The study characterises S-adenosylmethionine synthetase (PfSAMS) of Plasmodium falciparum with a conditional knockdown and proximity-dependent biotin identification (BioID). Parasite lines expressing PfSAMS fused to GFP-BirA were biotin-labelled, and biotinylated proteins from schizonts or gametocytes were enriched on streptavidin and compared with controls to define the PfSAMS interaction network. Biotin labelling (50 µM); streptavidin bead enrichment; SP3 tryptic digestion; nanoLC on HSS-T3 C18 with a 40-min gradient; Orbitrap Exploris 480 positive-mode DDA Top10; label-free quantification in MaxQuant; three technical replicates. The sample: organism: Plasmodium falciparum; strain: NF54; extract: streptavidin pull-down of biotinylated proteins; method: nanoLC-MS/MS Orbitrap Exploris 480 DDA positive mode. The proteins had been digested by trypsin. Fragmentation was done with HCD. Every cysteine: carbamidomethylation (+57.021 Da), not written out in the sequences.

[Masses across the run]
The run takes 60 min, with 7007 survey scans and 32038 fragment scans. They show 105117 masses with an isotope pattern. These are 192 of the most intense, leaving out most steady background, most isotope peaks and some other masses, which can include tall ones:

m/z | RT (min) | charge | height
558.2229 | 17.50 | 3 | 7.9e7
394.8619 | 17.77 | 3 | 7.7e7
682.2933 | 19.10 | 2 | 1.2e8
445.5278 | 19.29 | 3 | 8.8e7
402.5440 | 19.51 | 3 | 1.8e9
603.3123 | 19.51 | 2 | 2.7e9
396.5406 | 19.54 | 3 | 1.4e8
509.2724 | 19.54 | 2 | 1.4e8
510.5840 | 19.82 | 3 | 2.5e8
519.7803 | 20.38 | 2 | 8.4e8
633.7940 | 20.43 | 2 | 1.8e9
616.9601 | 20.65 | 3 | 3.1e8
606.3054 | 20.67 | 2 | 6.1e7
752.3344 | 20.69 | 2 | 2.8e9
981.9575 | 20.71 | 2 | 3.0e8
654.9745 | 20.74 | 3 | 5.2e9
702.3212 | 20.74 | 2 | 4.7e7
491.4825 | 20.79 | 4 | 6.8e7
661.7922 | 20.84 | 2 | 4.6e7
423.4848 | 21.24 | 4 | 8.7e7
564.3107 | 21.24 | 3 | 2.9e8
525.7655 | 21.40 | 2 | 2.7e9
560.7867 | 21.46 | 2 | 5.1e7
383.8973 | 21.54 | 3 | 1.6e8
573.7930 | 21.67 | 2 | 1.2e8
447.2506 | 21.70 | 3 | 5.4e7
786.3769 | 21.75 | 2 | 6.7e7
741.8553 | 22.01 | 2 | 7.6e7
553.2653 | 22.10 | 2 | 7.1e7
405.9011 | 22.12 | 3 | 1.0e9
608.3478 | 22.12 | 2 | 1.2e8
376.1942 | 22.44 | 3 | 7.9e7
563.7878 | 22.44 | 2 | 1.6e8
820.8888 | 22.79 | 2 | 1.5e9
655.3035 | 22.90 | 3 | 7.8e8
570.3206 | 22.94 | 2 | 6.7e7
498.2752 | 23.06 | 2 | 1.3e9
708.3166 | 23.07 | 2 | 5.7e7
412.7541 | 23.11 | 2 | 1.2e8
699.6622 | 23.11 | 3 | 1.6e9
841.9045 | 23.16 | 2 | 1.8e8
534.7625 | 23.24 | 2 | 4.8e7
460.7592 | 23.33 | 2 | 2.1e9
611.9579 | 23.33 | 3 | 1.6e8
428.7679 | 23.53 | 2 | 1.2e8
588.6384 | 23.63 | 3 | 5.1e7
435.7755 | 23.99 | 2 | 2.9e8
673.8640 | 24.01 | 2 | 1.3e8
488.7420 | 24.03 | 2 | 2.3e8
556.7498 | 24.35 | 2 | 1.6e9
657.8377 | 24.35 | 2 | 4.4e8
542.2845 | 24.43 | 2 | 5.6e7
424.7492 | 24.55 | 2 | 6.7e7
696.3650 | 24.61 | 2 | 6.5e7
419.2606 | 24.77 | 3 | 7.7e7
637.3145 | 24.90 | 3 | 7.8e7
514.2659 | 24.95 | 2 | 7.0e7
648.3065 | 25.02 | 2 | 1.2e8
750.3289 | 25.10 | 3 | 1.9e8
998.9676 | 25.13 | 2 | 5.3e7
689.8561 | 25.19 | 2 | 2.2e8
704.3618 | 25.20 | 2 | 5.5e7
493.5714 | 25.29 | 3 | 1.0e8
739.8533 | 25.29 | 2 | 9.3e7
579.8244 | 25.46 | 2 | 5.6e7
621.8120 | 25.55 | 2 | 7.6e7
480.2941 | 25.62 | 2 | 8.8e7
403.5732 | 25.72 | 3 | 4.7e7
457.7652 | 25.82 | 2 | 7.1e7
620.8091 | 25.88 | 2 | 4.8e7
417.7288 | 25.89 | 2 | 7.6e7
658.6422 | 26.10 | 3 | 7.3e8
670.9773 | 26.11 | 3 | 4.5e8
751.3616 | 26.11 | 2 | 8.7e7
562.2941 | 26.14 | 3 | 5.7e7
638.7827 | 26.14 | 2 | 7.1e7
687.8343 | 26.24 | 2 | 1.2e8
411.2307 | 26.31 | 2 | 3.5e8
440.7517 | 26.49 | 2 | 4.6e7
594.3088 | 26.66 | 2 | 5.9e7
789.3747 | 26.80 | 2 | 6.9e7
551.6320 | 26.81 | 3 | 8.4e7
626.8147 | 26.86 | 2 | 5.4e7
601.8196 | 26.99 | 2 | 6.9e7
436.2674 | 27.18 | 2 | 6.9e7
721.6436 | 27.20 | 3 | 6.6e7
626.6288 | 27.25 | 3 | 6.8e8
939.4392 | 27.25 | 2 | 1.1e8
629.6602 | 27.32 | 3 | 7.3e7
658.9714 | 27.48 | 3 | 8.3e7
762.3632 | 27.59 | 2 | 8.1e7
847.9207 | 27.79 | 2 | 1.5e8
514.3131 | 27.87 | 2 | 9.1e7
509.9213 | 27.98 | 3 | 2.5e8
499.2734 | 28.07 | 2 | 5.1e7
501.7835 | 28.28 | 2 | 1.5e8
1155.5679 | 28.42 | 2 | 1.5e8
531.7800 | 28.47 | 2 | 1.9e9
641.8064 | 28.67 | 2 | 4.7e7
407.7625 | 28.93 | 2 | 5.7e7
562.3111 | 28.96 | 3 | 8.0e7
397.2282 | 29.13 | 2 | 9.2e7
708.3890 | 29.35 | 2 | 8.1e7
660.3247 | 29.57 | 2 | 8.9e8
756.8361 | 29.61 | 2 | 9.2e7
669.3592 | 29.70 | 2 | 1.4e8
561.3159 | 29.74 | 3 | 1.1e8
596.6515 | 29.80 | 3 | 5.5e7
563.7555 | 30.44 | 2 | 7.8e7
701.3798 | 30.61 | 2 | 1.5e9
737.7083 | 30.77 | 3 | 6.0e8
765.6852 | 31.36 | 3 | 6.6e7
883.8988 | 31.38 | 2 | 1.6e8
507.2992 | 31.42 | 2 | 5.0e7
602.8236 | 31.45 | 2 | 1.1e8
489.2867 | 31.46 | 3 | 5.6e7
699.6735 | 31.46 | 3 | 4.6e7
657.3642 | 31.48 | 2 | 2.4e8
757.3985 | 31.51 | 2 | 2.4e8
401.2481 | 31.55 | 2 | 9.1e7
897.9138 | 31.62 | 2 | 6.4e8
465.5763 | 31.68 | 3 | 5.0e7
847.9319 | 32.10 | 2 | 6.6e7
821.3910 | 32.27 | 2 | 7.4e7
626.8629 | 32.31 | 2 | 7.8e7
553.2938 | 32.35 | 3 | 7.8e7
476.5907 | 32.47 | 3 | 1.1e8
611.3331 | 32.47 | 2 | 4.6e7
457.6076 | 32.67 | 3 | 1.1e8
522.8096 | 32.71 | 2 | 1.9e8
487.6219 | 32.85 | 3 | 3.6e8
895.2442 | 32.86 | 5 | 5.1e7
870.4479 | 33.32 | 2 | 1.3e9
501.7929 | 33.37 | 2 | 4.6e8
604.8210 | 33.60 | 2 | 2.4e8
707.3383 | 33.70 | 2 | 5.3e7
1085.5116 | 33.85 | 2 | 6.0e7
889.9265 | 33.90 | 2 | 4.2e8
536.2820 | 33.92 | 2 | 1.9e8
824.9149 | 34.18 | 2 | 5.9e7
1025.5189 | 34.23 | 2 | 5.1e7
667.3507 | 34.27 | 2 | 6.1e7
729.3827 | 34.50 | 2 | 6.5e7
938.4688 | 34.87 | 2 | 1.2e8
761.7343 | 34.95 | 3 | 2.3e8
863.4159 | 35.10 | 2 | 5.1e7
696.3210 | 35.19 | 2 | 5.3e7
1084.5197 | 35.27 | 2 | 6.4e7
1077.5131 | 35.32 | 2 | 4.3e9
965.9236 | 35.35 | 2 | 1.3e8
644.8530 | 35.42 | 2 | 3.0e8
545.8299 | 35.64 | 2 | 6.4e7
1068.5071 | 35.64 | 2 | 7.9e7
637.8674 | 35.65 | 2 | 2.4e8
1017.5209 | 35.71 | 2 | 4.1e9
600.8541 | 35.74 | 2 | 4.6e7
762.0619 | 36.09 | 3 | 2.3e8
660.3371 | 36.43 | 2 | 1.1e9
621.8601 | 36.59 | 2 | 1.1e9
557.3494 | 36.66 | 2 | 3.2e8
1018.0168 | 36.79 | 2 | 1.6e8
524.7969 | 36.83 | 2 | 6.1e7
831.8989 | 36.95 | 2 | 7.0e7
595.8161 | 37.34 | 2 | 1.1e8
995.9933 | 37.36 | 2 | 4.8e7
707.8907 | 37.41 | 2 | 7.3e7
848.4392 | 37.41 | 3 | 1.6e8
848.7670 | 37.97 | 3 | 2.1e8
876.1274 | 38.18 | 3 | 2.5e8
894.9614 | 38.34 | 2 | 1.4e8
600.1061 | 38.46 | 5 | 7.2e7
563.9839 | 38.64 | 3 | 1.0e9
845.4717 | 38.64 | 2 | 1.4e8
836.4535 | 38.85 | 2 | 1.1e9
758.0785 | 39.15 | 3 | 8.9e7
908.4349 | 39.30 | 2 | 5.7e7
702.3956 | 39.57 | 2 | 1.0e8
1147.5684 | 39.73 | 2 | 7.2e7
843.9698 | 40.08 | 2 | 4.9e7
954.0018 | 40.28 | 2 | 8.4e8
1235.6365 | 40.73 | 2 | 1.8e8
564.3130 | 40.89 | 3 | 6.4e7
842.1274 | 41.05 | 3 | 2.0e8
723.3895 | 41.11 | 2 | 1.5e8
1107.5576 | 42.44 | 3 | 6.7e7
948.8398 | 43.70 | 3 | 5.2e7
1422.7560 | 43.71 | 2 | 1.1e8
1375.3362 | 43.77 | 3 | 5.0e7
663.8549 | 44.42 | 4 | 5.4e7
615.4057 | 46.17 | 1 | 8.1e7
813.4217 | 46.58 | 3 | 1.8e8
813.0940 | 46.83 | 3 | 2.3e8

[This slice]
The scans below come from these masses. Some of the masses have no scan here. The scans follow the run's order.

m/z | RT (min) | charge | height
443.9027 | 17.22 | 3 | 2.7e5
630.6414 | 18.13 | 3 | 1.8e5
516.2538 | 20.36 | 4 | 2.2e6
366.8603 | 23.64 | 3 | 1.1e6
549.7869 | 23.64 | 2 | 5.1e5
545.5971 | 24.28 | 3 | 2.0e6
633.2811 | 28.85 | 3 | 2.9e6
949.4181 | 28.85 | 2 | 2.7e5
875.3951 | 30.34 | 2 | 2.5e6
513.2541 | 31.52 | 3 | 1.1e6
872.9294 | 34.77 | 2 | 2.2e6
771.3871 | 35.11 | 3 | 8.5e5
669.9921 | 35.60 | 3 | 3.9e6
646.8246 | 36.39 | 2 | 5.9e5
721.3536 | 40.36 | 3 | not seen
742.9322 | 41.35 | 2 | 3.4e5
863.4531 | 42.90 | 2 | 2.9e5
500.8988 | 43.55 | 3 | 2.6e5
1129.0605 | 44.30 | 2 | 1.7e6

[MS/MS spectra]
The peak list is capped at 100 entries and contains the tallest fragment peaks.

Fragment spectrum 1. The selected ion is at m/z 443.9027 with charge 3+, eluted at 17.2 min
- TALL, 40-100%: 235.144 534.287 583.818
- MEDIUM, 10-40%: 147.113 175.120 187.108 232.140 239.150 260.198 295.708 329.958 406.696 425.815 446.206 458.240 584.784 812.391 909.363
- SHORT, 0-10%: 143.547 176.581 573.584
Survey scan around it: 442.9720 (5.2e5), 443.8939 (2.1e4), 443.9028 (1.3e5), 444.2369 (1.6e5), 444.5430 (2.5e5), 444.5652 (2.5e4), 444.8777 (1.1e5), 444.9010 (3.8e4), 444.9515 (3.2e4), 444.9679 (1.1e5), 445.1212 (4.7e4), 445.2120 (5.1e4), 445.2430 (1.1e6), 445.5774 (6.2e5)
Matched peaks: 175.120 [y1], 232.140 [y2], 235.144 [a2], 406.696 [y8++], 458.240 [y4], 534.287 [y10++], 583.818 [y11++], 812.391 [y8]
Likeliest peptide: YVVRPGEAPEGR - very strong, 99%

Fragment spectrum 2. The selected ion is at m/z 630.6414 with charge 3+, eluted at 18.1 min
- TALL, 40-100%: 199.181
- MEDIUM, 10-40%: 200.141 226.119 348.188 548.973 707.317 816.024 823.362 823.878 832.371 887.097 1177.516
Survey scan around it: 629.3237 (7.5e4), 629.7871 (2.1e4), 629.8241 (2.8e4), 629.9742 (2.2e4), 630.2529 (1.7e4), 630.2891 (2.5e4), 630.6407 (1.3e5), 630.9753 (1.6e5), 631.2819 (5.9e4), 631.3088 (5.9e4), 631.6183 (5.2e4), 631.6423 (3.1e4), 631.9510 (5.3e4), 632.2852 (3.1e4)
Matched peaks: 199.181 [a2], 348.188 [y3], 707.317 [y6], 823.362 [y14-H2O++], 832.371 [y14++], 1177.516 [y10]
Likeliest peptide: LIEDNKNENLNNMSNK - strong, 90%

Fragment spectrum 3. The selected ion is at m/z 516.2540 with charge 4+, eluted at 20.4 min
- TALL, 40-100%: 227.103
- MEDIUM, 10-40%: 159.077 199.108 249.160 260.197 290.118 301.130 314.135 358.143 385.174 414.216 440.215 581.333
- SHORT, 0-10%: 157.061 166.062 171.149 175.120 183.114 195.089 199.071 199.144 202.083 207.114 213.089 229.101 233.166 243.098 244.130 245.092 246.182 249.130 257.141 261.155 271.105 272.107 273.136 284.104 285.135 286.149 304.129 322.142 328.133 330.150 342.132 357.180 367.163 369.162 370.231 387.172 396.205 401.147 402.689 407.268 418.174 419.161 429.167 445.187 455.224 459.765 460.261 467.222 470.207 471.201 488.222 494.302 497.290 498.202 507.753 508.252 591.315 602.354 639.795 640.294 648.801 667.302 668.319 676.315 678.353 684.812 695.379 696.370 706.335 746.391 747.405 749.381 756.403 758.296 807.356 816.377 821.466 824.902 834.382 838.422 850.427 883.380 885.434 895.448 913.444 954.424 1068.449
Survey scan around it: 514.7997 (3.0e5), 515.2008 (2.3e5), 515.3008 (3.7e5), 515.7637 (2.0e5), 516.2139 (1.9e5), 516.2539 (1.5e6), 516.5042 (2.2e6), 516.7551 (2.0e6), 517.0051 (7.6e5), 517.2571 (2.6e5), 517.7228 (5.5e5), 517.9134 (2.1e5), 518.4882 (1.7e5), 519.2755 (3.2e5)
Matched peaks: 249.160 [a2], 260.197 [y2], 396.205 [b3-H2O], 407.268 [y3], 414.216 [b3], 494.302 [y4], 581.333 [y5], 639.795 [b11-H2O++], 640.294 [b11-NH3++], 648.801 [b11++], 678.353 [y6-NH3], 695.379 [y6], 824.902 [y15++], 850.427 [b7-H2O]
Likeliest peptide: IYHPDKNPDESANSSFIK - strong, 90%

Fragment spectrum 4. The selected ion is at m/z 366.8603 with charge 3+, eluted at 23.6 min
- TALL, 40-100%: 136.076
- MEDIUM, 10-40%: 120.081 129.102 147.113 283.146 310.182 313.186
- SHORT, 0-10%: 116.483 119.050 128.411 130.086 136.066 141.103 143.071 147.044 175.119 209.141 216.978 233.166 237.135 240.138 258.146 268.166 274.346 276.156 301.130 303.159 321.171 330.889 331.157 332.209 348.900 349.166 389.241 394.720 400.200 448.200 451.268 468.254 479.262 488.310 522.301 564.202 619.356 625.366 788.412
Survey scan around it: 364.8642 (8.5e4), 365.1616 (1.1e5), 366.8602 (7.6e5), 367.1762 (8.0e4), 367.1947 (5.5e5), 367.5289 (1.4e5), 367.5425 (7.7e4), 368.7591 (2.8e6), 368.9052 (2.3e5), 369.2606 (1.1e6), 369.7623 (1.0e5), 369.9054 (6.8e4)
Matched peaks: 120.081 [F immonium], 129.102 [y1-H2O], 130.086 [y1-NH3], 136.076 [Y immonium], 147.113 [y1], 209.141 [int HV-CO], 237.135 [int HV], 258.146 [y2-H2O], 276.156 [y2], 283.146 [a2], 301.130 [int YH], 313.186 [y5++], 389.241 [y3], 394.720 [y6++], 400.200 [int YHV], 448.200 [int FYH], 468.254 [y7++], 479.262 [int HVLE], 488.310 [y4], 625.366 [y5]
Likeliest peptide: YFYHVLEK - very strong, 99%

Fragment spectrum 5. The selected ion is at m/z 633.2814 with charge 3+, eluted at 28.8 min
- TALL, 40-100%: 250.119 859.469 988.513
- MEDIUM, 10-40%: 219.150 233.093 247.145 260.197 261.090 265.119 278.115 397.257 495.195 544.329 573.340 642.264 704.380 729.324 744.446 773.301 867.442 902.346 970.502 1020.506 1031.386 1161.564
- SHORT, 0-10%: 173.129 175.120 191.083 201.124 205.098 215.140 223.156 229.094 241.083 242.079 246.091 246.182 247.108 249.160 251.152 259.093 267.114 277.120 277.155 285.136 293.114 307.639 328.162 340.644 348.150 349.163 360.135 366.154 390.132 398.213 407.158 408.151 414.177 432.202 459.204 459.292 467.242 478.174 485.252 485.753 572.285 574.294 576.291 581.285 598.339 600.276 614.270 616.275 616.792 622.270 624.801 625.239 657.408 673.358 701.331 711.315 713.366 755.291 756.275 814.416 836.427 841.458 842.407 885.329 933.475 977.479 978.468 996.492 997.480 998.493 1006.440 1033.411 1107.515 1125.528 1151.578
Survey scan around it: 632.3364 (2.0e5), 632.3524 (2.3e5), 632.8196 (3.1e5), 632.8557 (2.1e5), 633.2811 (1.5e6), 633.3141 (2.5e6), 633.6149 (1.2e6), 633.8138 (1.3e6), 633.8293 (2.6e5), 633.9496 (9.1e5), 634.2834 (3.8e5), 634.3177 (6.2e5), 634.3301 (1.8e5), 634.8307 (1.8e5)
Matched peaks: 173.129 [y3++], 229.094 [b2], 246.182 [y2], 328.162 [int NNV], 360.135 [int MNN], 366.154 [b3], 390.132 [int MEE], 414.177 [int HEF], 459.204 [int MNNV], 459.292 [y4], 478.174 [b4-NH3], 495.195 [b4], 573.340 [y5], 614.270 [a5], 625.239 [b5-NH3], 642.264 [b5], 704.380 [y6], 755.291 [b6-H2O], 756.275 [b6-NH3], 773.301 [b6], 867.442 [y7], 885.329 [b7-NH3], 902.346 [b7], 978.468 [y8-H2O], 996.492 [y8], 1031.386 [b8], 1107.515 [y9-H2O], 1125.528 [y9]
Likeliest peptide: NNHEFMEEYMNNVVK - very strong, 99%
Apparently also in the isolation window: NYEDSLFHIK [z=2] - 260.197 [y2], 278.115 [b2], 397.257 [y3], 407.158 [b3], 544.329 [y4], 657.408 [y5], 744.446 [y6], 859.469 [y7], 988.513 [y8], 1151.578 [y9]

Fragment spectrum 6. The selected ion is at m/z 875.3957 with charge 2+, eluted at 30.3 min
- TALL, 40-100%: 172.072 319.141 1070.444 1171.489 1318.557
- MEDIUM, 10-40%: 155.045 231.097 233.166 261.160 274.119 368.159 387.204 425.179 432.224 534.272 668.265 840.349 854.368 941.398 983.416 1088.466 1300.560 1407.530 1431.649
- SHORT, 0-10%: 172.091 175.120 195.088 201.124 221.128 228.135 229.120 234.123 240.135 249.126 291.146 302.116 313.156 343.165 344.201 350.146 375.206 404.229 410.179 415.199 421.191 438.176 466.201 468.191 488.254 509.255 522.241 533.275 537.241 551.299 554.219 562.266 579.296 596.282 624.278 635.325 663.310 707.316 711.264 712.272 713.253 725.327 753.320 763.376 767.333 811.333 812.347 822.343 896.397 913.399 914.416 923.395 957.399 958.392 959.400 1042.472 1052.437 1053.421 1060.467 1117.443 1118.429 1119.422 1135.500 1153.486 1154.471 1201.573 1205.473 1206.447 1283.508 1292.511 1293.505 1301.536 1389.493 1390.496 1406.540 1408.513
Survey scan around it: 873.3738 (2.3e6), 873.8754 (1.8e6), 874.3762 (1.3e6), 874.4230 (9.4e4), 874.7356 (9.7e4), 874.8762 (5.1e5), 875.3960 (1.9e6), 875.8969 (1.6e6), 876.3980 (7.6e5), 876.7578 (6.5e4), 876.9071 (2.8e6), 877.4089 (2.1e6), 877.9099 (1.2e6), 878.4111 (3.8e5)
Matched peaks: 155.045 [b2-NH3], 172.072 [b2], 195.088 [int GH], 221.128 [int FT-CO], 231.097 [y2], 233.166 [int FL-CO], 249.126 [int FT], 261.160 [int FL], 291.146 [a3], 302.116 [b3-NH3], 319.141 [b3], 350.146 [y3-H2O], 368.159 [y3], 375.206 [int NFL], 404.229 [a4], 415.199 [b4-NH3], 425.179 [y4], 432.224 [b4], 438.176 [int NEGH], 551.299 [a5], 554.219 [y5], 562.266 [b5-NH3], 579.296 [b5], 663.310 [b6-NH3], 668.265 [y6], 707.316 [y13-H2O++], 767.333 [y7], 854.368 [y8], 983.416 [y9], 1052.437 [y10-H2O], 1053.421 [y10-NH3], 1070.444 [y10], 1153.486 [y11-H2O], 1154.471 [y11-NH3], 1171.489 [y11], 1300.560 [y12-H2O], 1301.536 [y12-NH3], 1318.557 [y12], 1431.649 [y13]
Likeliest peptide: GNFLFTSESVNEGHPD - very strong, 99%

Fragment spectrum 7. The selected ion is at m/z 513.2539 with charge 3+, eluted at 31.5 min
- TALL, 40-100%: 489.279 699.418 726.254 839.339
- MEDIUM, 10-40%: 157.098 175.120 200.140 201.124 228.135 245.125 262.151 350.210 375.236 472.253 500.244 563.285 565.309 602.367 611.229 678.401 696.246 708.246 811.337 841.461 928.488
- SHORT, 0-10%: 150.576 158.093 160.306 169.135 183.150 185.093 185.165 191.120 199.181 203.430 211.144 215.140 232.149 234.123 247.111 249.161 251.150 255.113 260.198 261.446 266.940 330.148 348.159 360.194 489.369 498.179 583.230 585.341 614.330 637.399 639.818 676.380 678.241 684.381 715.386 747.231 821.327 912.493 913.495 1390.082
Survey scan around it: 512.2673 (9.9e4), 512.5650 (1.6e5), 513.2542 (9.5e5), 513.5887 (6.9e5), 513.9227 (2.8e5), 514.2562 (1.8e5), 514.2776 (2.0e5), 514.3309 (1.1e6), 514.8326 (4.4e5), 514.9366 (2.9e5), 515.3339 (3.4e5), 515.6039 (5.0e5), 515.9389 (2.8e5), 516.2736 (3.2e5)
Matched peaks: none
Likeliest peptide: unassigned

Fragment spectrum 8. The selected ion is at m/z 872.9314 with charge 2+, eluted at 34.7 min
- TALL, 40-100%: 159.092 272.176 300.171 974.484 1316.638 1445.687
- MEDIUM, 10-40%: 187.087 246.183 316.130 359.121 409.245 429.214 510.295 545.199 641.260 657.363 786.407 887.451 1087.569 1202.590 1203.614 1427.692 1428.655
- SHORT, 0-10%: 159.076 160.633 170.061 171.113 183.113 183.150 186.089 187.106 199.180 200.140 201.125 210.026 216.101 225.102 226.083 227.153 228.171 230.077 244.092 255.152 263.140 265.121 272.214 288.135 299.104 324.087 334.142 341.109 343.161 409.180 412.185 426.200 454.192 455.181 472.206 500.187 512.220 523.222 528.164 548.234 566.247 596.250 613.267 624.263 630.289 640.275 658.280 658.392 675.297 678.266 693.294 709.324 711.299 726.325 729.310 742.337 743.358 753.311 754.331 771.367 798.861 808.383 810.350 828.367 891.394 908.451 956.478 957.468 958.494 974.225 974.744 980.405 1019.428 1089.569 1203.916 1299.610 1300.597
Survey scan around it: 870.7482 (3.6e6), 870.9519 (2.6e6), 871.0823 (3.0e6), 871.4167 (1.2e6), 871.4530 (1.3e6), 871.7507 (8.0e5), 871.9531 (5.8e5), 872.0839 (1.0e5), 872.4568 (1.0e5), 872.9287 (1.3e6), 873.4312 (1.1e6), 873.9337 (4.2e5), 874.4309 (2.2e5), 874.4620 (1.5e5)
Matched peaks: 159.092 [W immonium], 183.113 [int IS-H2O], 201.125 [int IS], 226.083 [int EN-H2O], 228.171 [y2-H2O], 230.077 [int ND], 244.092 [int EN], 246.183 [y2], 263.140 [int YV], 265.121 [int TY], 272.176 [a2], 288.135 [int WE-CO], 300.171 [b2], 316.130 [int WE], 341.109 [int END-H2O], 343.161 [int NDI], 359.121 [int END], 409.245 [y3], 412.185 [int FTY], 429.214 [b3], 472.206 [int ENDI], 510.295 [y4], 545.199 [int WEND], 630.289 [a5], 640.275 [b5-H2O], 641.260 [b5-NH3], 657.363 [y5], 658.280 [b5], 754.331 [b6-NH3], 771.367 [b6], 786.407 [y6], 887.451 [y7], 956.478 [y8-H2O], 957.468 [y8-NH3], 974.484 [y8], 1087.569 [y9], 1202.590 [y10], 1299.610 [y11-NH3], 1316.638 [y11], 1427.692 [y12-H2O], 1428.655 [y12-NH3], 1445.687 [y12]
Likeliest peptide: LWENDISTEFTYVK - very strong, 98%

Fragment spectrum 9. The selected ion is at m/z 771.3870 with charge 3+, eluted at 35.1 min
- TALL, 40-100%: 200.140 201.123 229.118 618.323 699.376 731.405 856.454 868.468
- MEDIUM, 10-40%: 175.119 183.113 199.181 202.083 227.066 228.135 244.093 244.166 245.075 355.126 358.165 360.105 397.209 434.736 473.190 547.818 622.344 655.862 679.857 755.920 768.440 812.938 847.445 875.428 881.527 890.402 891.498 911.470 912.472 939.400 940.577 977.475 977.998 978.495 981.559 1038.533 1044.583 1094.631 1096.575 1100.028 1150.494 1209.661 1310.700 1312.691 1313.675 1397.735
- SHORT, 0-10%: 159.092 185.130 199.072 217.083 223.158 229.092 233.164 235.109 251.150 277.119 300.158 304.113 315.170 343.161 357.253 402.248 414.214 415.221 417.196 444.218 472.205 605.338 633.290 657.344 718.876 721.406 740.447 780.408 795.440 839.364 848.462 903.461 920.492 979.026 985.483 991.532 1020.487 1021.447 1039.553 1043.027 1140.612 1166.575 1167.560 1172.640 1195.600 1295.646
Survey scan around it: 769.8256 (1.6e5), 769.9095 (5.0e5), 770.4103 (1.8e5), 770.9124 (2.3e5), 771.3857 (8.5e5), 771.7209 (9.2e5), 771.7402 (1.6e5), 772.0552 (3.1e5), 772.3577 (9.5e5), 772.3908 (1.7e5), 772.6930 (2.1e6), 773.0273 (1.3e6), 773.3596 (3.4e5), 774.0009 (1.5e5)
Matched peaks: 175.119 [y1], 199.072 [int TD-H2O], 200.140 [int NI-CO], 201.123 [a2], 202.083 [int SN], 217.083 [int TD], 227.066 [int DE-H2O], 228.135 [int NI], 229.118 [b2], 244.093 [int DQ], 245.075 [int DE], 251.150 [int IH], 304.113 [int STD], 315.170 [int SNI], 358.165 [b3], 360.105 [int DED], 402.248 [y3], 434.736 [y7++], 473.190 [b4], 547.818 [y9++], 605.338 [y10++], 618.323 [y5], 655.862 [y11++], 699.376 [y12++], 731.405 [y6], 755.920 [y13++], 812.938 [y14++], 847.445 [y15-H2O++], 856.454 [y15++], 868.468 [y7], 911.470 [y16-H2O++], 920.492 [y16++], 977.998 [y17++], 978.495 [y17++ iso1], 981.559 [y8], 1094.631 [y9], 1100.028 [y19++], 1209.661 [y10], 1310.700 [y11], 1397.735 [y12]
Likeliest peptide: LDEDQSNISTDIIHLSEQVR - very strong, 99%

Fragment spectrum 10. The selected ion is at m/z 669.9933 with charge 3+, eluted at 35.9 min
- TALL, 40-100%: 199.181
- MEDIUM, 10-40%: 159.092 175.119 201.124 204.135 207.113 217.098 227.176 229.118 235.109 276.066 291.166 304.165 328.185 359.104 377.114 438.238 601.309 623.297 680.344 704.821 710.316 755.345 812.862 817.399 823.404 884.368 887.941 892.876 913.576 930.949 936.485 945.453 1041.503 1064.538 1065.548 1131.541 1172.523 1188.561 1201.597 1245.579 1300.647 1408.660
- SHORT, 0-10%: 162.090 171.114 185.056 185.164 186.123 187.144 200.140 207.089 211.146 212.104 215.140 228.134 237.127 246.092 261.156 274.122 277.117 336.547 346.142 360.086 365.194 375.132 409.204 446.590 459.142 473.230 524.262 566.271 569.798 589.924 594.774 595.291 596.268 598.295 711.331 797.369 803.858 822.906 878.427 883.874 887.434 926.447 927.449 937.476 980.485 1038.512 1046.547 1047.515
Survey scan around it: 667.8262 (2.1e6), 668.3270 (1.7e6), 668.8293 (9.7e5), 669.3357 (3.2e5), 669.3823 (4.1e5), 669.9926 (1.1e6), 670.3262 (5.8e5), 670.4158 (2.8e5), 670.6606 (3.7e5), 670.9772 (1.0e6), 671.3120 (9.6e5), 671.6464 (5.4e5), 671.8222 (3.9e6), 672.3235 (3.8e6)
Matched peaks: 175.119 [y1], 207.113 [a2], 217.098 [b2-H2O], 235.109 [b2], 304.165 [y2], 346.142 [b3-H2O], 365.194 [int VHQ], 375.132 [int EMN], 524.262 [y8-NH3++], 596.268 [y4], 601.309 [y9++], 710.316 [y5], 822.906 [y13++], 823.404 [y6], 878.427 [y14-H2O++], 887.434 [y14++], 930.949 [y15++], 936.485 [y7], 1047.515 [y8-NH3], 1064.538 [y8], 1065.548 [y8 iso1], 1201.597 [y9], 1300.647 [y10]
Likeliest peptide: FSEMNVVHQILNYEER - very strong, 99%
Apparently also in the isolation window: IICDTYGGWGAHGGGAFSGK [z=3] - 204.135 [y2], 227.176 [b2], 291.166 [y3], 438.238 [y4], 817.399 [y9], 945.453 [y11], 1131.541 [y12], 1188.561 [y13], 1245.579 [y14]

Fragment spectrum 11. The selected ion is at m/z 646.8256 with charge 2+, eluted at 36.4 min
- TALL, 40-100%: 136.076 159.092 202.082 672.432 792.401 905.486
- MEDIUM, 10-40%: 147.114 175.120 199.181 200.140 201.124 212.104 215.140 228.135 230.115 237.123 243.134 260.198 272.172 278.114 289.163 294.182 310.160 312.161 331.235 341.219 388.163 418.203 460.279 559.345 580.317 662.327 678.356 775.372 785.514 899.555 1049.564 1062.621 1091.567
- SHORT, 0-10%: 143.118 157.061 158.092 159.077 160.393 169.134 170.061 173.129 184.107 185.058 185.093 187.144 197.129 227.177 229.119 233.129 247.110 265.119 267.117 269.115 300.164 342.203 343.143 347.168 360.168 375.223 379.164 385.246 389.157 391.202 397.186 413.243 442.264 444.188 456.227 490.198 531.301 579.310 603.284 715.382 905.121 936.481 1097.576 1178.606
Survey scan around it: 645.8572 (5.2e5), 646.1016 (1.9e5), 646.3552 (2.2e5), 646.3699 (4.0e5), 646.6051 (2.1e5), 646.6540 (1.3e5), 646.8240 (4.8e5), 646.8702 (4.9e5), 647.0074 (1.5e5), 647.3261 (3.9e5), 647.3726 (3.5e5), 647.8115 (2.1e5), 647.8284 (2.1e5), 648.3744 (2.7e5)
Matched peaks: 158.092 [y1-NH3], 159.092 [W immonium], 175.120 [y1], 185.058 [b2-NH3], 202.082 [b2], 289.163 [y2], 360.168 [a3], 388.163 [b3], 418.203 [y3], 678.356 [y5], 775.372 [y6-NH3], 792.401 [y6], 905.486 [y7], 1091.567 [y8]
Likeliest peptide: SNWINFLENR - very strong, 99%

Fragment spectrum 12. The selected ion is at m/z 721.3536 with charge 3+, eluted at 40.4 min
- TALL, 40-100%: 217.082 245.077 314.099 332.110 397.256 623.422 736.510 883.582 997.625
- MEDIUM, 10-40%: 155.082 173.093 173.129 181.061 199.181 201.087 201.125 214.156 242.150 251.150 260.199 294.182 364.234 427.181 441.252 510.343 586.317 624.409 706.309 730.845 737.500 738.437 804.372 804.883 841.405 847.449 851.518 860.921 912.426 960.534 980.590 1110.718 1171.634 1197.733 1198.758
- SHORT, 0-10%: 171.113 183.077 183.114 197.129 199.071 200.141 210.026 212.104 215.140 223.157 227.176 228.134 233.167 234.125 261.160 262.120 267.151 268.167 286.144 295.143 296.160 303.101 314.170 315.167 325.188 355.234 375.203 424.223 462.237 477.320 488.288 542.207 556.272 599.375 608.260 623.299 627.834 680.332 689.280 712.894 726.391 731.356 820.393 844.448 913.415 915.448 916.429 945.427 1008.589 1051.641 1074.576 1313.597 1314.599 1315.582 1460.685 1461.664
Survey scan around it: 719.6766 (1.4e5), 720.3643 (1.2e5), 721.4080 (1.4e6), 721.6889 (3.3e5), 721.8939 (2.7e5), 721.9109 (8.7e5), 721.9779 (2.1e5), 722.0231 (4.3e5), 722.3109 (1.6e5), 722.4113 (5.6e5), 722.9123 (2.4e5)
Matched peaks: 173.093 [a2], 183.077 [b2-H2O], 201.087 [b2], 294.182 [y2], 296.160 [b3-H2O], 314.170 [b3], 424.223 [b4-H2O], 441.252 [y3], 556.272 [y4], 726.391 [y6], 730.845 [y12++], 804.372 [y13++], 841.405 [y7], 860.921 [y14++], 916.429 [y15-NH3++], 1313.597 [y11], 1314.599 [y11 iso1], 1460.685 [y12]
Likeliest peptide: EAIQIFFDDNKDAVDFFK - strong, 90%
Apparently also in the isolation window: DESLNFLLIHLK [z=2] - 245.077 [b2], 260.199 [y2], 332.110 [b3], 397.256 [y3], 510.343 [y4], 623.422 [y5], 706.309 [b6], 736.510 [y6], 883.582 [y7], 997.625 [y8], 1197.733 [y10]

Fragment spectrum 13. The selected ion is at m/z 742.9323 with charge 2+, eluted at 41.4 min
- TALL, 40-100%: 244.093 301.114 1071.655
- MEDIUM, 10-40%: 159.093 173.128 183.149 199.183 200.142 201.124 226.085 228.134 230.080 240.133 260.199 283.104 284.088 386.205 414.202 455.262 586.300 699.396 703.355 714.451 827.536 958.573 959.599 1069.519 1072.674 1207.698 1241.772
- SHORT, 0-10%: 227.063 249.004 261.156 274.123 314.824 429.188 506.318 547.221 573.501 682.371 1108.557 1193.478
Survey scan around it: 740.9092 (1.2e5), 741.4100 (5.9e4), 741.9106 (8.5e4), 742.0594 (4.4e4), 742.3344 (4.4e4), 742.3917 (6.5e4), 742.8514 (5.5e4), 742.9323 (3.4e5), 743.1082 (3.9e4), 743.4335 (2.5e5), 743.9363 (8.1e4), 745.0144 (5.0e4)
Matched peaks: 226.085 [b2-H2O], 227.063 [b2-NH3], 228.134 [int LN], 244.093 [b2], 260.199 [y2], 283.104 [b3-H2O], 284.088 [b3-NH3], 301.114 [b3], 386.205 [a4], 414.202 [b4], 455.262 [int LNNI], 714.451 [y6], 827.536 [y7], 958.573 [y8], 1071.655 [y9], 1241.772 [y11]
Likeliest peptide: DQGIIMLNNIILK - very strong, 99%

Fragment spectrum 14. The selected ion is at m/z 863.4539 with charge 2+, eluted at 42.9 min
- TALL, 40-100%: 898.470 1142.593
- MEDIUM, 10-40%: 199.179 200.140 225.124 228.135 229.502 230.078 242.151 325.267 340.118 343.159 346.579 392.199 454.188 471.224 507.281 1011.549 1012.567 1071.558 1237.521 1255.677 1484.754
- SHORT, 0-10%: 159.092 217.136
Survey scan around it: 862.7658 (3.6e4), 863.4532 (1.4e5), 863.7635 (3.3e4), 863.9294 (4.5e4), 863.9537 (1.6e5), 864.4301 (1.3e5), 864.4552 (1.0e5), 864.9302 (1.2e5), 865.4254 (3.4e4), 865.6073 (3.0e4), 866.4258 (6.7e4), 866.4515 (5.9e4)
Matched peaks: 225.124 [b2-NH3], 230.078 [int ND], 242.151 [b2], 392.199 [int PFF], 454.188 [b4-NH3], 471.224 [b4], 507.281 [y5], 898.470 [y8], 1011.549 [y9], 1142.593 [y10], 1255.677 [y11], 1484.754 [y13]
Likeliest peptide: IQNDIMLPFFSVSSK - strong, 90%

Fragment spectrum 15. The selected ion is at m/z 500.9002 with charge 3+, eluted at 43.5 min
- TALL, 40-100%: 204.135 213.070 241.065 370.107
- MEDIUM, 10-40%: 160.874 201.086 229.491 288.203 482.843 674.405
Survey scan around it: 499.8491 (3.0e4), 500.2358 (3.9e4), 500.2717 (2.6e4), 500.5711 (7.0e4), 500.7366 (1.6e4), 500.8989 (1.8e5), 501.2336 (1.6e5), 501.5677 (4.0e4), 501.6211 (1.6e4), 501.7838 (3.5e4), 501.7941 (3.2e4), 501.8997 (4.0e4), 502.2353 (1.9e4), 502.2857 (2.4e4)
Matched peaks: 201.086 [b2], 204.135 [y2]
Likeliest peptide: AEETQAASEPPADGK - very weak, 25%

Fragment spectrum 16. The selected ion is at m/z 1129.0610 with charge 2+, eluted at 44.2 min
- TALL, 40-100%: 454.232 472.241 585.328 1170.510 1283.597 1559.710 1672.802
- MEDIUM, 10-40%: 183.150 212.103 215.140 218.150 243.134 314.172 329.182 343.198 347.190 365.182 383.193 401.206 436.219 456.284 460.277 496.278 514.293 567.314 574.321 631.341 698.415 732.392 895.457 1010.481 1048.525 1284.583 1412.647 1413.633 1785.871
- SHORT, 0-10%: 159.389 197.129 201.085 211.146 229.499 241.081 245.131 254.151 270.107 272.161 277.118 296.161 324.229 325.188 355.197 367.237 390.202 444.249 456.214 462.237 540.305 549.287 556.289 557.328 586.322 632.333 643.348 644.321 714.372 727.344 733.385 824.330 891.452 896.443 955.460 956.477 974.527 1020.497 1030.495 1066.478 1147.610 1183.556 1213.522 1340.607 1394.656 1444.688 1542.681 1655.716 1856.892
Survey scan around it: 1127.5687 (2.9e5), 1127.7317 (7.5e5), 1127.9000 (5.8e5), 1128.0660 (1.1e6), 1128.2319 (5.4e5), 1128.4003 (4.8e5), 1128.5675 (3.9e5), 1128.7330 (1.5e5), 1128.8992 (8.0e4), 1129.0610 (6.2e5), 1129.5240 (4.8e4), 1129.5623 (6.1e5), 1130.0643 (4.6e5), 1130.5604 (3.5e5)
Matched peaks: 215.140 [a2], 218.150 [y2], 243.134 [b2], 254.151 [int LAS-H2O], 272.161 [int LAS], 277.118 [int FE], 296.161 [b3-H2O], 314.172 [b3], 329.182 [y3-H2O], 343.198 [int LASA], 347.190 [y3], 383.193 [b4-H2O], 390.202 [int IFE], 401.206 [b4], 444.249 [a5], 454.232 [b5-H2O], 460.277 [y4], 472.241 [b5], 557.328 [a6], 567.314 [b6-H2O], 574.321 [y5], 585.328 [b6], 631.341 [y6], 698.415 [b7], 714.372 [y7-H2O], 732.392 [y7], 895.457 [y8], 974.527 [b9], 1010.481 [y9], 1170.510 [y10], 1283.597 [y11], 1412.647 [y12], 1542.681 [y13-NH3], 1559.710 [y13], 1672.802 [y14], 1785.871 [y15], 1856.892 [y16]
Likeliest peptide: ELASAIIFEICDYTGNIEAK - very strong, 99%

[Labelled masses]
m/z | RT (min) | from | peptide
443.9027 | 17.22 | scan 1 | YVVRPGEAPEGR
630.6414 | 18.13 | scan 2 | LIEDNKNENLNNMSNK
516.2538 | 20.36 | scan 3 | IYHPDKNPDESANSSFIK
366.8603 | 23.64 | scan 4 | YFYHVLEK
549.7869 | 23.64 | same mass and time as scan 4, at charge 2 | YFYHVLEK
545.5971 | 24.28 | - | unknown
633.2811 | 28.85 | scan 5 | NNHEFMEEYMNNVVK
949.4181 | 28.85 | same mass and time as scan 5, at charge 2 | NNHEFMEEYMNNVVK
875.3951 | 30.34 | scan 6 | GNFLFTSESVNEGHPD
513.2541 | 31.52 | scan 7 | unknown
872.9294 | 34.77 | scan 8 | LWENDISTEFTYVK
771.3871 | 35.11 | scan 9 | LDEDQSNISTDIIHLSEQVR
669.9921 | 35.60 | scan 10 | FSEMNVVHQILNYEER
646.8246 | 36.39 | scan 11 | SNWINFLENR
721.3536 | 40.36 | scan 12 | EAIQIFFDDNKDAVDFFK
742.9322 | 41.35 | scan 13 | DQGIIMLNNIILK
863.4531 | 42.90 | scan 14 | IQNDIMLPFFSVSSK
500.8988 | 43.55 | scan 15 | AEETQAASEPPADGK (only a guess)
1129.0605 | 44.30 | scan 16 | ELASAIIFEICDYTGNIEAK